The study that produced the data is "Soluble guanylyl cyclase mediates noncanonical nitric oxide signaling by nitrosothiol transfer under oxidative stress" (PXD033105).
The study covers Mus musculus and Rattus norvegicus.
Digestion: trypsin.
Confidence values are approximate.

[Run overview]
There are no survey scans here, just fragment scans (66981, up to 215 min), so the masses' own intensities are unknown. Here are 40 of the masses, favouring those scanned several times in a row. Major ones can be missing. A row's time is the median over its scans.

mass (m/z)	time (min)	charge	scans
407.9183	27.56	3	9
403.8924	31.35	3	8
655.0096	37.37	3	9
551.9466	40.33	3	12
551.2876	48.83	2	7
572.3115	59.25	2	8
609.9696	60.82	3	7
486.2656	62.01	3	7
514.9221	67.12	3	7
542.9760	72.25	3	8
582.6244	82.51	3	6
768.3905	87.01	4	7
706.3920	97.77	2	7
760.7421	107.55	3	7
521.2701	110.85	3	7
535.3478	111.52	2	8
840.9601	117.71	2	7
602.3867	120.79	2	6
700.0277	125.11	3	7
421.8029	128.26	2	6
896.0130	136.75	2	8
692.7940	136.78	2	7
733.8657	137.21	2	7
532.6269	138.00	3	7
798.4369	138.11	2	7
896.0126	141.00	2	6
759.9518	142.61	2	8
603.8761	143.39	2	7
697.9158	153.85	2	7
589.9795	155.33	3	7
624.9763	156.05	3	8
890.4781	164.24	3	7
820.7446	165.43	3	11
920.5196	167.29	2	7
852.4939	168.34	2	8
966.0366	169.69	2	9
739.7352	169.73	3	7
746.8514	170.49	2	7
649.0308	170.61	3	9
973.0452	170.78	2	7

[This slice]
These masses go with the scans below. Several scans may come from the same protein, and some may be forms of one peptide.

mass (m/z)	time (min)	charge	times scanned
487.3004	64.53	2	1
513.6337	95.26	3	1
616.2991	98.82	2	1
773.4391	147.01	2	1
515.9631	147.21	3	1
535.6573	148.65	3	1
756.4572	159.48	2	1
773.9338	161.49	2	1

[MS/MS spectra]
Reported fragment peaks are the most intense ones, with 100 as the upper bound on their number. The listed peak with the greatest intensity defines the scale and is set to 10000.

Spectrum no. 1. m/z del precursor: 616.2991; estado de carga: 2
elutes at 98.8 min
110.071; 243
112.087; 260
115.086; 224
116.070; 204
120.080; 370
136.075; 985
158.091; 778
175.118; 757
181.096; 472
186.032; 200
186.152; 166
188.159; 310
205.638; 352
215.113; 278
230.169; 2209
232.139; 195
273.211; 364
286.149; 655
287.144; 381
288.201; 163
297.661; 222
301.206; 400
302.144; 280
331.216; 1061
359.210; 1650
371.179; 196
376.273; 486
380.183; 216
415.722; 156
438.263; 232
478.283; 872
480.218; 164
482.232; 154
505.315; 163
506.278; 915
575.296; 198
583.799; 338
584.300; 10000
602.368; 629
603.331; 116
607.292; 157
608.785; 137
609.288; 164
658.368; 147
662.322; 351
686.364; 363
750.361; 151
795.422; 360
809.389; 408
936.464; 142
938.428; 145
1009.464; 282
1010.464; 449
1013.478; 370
Fragment matches: 175.118 (y_1 +R), 232.139 (y_2 +G), 482.232 (y_4 +YS), 359.210 (b_1 +[+229.1629]-E), 506.278 (b_2 +F), 603.331 (b_3 +P), 750.361 (b_4 +M[+15.9949]), 158.091 (y_1-17), 215.113 (y_2-17), 302.144 (y_3-17), 662.322 (y_6-64), 809.389 (y_7-64), 686.364 (b_4-64), 936.464 (b_6-64), 331.216 (a_1), 478.283 (a_2), 584.300 (precursor-64^2), 607.292 (precursor-18^2), 112.087 (imm R-17), 120.080 (imm F), 136.075 (imm Y), 230.169 (whole tag)
Potential peptides:
1. [+229.1629]-EFPM[+15.9949]YSGR (99%)

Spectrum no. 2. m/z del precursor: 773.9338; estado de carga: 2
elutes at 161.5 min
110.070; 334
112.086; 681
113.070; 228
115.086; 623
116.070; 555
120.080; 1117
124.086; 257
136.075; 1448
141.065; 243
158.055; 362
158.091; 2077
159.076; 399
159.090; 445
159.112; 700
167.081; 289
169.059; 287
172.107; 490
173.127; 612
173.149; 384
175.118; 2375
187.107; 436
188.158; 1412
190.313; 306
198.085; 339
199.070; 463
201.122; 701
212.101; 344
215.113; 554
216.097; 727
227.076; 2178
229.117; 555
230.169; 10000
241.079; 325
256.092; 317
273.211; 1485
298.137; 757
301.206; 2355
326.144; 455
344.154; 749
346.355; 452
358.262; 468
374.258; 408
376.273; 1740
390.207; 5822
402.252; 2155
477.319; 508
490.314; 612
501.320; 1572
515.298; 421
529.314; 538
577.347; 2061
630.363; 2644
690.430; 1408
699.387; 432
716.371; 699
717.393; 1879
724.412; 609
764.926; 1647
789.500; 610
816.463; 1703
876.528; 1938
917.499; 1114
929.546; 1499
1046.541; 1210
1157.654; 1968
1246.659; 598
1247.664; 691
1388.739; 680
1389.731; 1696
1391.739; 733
Fragment matches: 175.118 (y_1 +R), 390.207 (y_4 +SAG), 917.499 (y_9), 1046.541 (y_10 +Q[+0.9840]), 1246.659 (y_12 +TV), 301.206 (b_1 +[+229.1629]-A), 402.252 (b_2 +T), 501.320 (b_3 +V), 630.363 (b_4 +Q[+0.9840]), 717.393 (b_5 +S), 816.463 (b_6 +V), 929.546 (b_7 +L), 1157.654 (b_9 +LD), 158.091 (y_1-17), 215.113 (y_2-17), 699.387 (b_5-18), 273.211 (a_1), 374.258 (a_2), 764.926 (precursor-18^2), 141.065 (internal SA-18), 159.076 (internal SA), 159.112 (internal SV-28), 173.127 (internal TV-28), 187.107 (internal SV), 198.085 (internal SAG-18), 201.122 (internal TV), 216.097 (internal SAG), 229.117 (internal VQ[+0.9840]), 112.086 (imm R-17), 230.169 (whole tag), 1247.664 (y_12 13C)
Potential peptides:
1. [+229.1629]-ATVQ[+0.9840]SVLLDSAGR (99%)

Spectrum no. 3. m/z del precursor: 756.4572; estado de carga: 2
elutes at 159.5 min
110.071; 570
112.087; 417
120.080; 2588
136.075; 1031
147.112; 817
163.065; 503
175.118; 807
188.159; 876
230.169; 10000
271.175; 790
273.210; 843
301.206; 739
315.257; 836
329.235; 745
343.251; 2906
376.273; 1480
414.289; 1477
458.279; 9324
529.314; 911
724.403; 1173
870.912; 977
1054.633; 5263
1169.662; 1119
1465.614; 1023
Fragment matches: none made
Potential peptides: not identified

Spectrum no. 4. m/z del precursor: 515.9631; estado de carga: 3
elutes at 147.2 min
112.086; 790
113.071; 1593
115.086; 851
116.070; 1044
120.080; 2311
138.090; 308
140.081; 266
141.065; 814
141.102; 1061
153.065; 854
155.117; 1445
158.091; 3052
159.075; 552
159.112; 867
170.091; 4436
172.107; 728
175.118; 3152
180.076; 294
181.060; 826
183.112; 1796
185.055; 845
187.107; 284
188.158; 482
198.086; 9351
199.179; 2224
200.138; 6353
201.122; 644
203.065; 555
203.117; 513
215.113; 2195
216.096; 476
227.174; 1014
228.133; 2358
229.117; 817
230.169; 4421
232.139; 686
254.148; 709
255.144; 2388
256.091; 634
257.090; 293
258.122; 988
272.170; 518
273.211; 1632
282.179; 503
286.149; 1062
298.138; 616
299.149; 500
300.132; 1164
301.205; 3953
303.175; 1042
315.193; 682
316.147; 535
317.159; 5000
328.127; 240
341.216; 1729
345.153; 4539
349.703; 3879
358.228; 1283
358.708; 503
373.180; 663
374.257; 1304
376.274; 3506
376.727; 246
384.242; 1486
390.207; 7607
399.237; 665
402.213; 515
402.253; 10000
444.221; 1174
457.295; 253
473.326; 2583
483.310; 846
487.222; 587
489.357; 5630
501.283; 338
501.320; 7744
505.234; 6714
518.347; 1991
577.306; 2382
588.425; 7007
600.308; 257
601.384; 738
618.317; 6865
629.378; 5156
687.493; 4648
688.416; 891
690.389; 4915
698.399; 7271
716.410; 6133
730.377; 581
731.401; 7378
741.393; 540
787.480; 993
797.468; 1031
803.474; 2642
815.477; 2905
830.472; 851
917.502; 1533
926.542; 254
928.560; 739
Against scan 2, the neutral mass is about 0.99 Da lighter. Shared peaks include that scan's b_1, b_2, b_3, y_1, y_4 and y_9. Moved by the same mass: scan 2's b_4 to 629.378, b_5 to 716.410, b_6 to 815.477, b_7 to 928.560.
Fragment matches: 175.118 (y_1 +R), 232.139 (y_2 +G), 303.175 (y_3 +A), 390.207 (y_4 +S), 505.234 (y_5 +D), 618.317 (y_6 +L), 731.401 (y_7 +L), 830.472 (y_8 +V), 917.502 (y_9 +S), 301.205 (b_1 +[+229.1629]-A), 402.253 (b_2 +T), 501.320 (b_3 +V), 629.378 (b_4 +Q), 716.410 (b_5 +S), 815.477 (b_6 +V), 928.560 (b_7 +L), 158.091 (y_1-17), 215.113 (y_2-17), 286.149 (y_3-17), 373.180 (y_4-17), 487.222 (y_5-18), 600.308 (y_6-18), 384.242 (b_2-18), 483.310 (b_3-18), 698.399 (b_5-18), 797.468 (b_6-18), 273.211 (a_1), 374.257 (a_2), 473.326 (a_3), 601.384 (a_4), 688.416 (a_5), 787.480 (a_6), 141.065 (internal SA-18), 159.075 (internal SA), 159.112 (internal SV-28), 183.112 (internal TV-18), 185.055 (internal DS-18), 187.107 (internal SV), 198.086 (internal QS-18), 199.179 (internal LL-28), 200.138 (internal VQ-28), 201.122 (internal TV), 203.065 (internal DS), 216.096 (internal QS), 227.174 (internal LL), 228.133 (internal VQ), 229.117 (internal LD), 298.138 (internal LDS-18), 316.147 (internal LDS), 112.086 (imm R-17), 230.169 (whole tag)
Potential peptides:
1. [+229.1629]-ATVQSVLLDSAGR (99%)

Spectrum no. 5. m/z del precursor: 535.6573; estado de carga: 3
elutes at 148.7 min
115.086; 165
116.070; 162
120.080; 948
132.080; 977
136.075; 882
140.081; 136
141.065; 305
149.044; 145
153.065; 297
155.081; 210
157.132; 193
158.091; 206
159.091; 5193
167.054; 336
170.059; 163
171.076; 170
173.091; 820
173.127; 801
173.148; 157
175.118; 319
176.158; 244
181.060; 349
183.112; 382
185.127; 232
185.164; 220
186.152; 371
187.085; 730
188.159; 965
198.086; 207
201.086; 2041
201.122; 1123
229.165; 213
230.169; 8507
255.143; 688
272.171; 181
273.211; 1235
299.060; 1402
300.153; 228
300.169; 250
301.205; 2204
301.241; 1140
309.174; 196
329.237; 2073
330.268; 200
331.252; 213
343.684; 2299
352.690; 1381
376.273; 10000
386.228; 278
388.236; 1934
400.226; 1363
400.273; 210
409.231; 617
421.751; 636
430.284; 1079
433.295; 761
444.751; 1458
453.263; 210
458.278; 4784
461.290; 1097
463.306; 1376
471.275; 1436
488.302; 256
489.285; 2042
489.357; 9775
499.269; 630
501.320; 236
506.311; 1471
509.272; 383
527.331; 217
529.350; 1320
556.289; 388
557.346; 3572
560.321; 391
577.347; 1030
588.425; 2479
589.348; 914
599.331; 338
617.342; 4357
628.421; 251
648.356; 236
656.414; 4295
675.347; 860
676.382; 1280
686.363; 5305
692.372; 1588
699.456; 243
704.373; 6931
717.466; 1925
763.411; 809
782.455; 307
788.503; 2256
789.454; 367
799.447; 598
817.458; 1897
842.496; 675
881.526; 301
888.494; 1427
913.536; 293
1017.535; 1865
Fragment matches: 376.273 (y_1 +K[+229.1629]), 489.357 (y_2 +L), 588.425 (y_3 +V), 717.466 (y_4 +E), 788.503 (y_5 +A), 301.205 (b_1 +[+229.1629]-A), 388.236 (b_2 +S), 489.285 (b_3 +T), 617.342 (b_4 +Q), 704.373 (b_5 +S), 817.458 (b_6 +L), 888.494 (b_7 +A), 1017.535 (b_8 +E), 699.456 (y_4-18), 471.275 (b_3-18), 599.331 (b_4-18), 686.363 (b_5-18), 799.447 (b_6-18), 273.211 (a_1), 461.290 (a_3), 589.348 (a_4), 676.382 (a_5), 157.132 (internal LA-28), 173.091 (internal AE-28), 173.127 (internal SL-28), 183.112 (internal SL-18), 185.127 (internal LA), 201.086 (internal AE), 201.122 (internal SL), 300.153 (internal AEV), 230.169 (whole tag)
Potential peptides:
1. [+229.1629]-ASTQSLAEVLK[+229.1629] (99%)

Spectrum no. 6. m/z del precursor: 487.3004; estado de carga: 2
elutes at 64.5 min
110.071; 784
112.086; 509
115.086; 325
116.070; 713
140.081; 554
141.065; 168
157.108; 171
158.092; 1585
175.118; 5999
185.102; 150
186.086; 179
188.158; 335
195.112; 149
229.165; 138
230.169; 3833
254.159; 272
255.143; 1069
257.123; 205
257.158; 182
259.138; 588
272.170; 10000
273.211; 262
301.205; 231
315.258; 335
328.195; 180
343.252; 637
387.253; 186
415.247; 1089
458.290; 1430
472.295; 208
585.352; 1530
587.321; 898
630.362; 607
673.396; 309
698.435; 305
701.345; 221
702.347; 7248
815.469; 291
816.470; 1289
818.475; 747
Fragment matches: 175.118 (y_1 +R), 673.396 (y_7), 301.205 (b_1 +[+229.1629]-A), 415.247 (b_3 +GG), 585.352 (b_5 +AV), 698.435 (b_6 +L), 157.108 (y_1-18), 158.092 (y_1-17), 259.138 (y_2-17), 328.195 (y_7-18^2), 273.211 (a_1), 387.253 (a_3), 186.086 (internal GGA), 112.086 (imm R-17), 230.169 (whole tag)
Potential peptides:
1. [+229.1629]-AGGAVLTR (98%)

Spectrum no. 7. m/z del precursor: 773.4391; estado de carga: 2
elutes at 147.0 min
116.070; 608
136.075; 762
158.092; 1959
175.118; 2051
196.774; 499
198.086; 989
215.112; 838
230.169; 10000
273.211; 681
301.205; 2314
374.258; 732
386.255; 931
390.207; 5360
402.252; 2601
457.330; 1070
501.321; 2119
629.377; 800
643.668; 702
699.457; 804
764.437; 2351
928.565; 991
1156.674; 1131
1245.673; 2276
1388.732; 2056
Same neutral mass as scan 4, at another charge and at about the same time. The peaks in common include that scan's b_1, b_2, b_3, b_4, b_7, y_1 and y_4.
Fragment matches: 175.118 (y_1 +R), 390.207 (y_4 +SAG), 1245.673 (y_12), 301.205 (b_1 +[+229.1629]-A), 402.252 (b_2 +T), 501.321 (b_3 +V), 629.377 (b_4 +Q), 928.565 (b_7 +SVL), 1156.674 (b_9 +LD), 158.092 (y_1-17), 215.112 (y_2-17), 273.211 (a_1), 374.258 (a_2), 764.437 (precursor-18^2), 230.169 (whole tag)
Potential peptides:
1. [+229.1629]-ATVQSVLLDSAGR (99%)

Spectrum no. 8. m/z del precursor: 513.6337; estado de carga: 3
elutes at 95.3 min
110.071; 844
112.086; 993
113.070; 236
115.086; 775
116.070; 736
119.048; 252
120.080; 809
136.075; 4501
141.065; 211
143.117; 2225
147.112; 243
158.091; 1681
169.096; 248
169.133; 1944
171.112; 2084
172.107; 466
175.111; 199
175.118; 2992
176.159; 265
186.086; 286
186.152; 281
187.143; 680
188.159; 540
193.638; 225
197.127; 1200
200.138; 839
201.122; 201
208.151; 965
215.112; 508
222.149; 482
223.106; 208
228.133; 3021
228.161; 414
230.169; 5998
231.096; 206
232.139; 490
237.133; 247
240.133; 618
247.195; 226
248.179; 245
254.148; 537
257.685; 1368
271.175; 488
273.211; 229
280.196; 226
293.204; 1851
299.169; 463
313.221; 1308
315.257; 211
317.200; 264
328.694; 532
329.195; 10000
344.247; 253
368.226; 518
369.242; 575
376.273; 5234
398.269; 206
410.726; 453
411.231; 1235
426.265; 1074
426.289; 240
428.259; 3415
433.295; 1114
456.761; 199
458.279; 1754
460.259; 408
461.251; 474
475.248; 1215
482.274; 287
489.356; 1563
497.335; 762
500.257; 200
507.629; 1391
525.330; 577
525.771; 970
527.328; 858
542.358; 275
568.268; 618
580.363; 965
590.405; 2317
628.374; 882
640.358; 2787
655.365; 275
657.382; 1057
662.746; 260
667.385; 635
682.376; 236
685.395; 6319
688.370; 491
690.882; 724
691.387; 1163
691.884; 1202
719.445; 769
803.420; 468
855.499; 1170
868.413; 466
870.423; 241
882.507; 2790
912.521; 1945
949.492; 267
Fragment matches: 376.273 (y_1 +K[+229.1629]), 489.356 (y_2 +L), 590.405 (y_3 +T), 719.445 (y_4 +E), 882.507 (y_5 +Y), 193.638 (b_1^2 +[+229.1629]-R), 222.149 (b_2^2 +G), 542.358 (b_3 +V), 657.382 (b_4 +D), 329.195 (b_4^2), 410.726 (b_5^2 +Y), 949.492 (b_6 +E), 475.248 (b_6^2), 525.771 (b_7^2 +T), 426.265 (b_2-17), 525.330 (b_3-17), 640.358 (b_4-17), 803.420 (b_5-17), 507.629 (precursor-18^3), 112.086 (imm R-17), 136.075 (imm Y), 230.169 (whole tag)
Potential peptides:
1. [+229.1629]-RGVDYETLK[+229.1629] (99%)

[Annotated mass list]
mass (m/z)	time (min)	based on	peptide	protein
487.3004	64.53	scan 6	[+229.1629]-AGGAVLTR	Retsat
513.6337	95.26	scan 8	[+229.1629]-RGVDYETLK[+229.1629]	Retsat
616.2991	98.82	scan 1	[+229.1629]-EFPM[+15.9949]YSGR	Retsat
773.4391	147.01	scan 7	[+229.1629]-ATVQSVLLDSAGR	Retsat
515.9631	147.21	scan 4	[+229.1629]-ATVQSVLLDSAGR	Retsat
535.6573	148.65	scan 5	[+229.1629]-ASTQSLAEVLK[+229.1629]	Retsat
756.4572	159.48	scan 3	unknown	-
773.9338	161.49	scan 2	[+229.1629]-ATVQ[+0.9840]SVLLDSAGR	Retsat

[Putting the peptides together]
- Scans 1, 2, 4, 5, 6, 7 and 8: 5 peptides of All-trans-retinol 13,14-reductase (Retsat, Q8VHE9, Rattus norvegicus). These scans cover residues 165-172, 236-246, 309-329 and 481-489 of its 609 residues.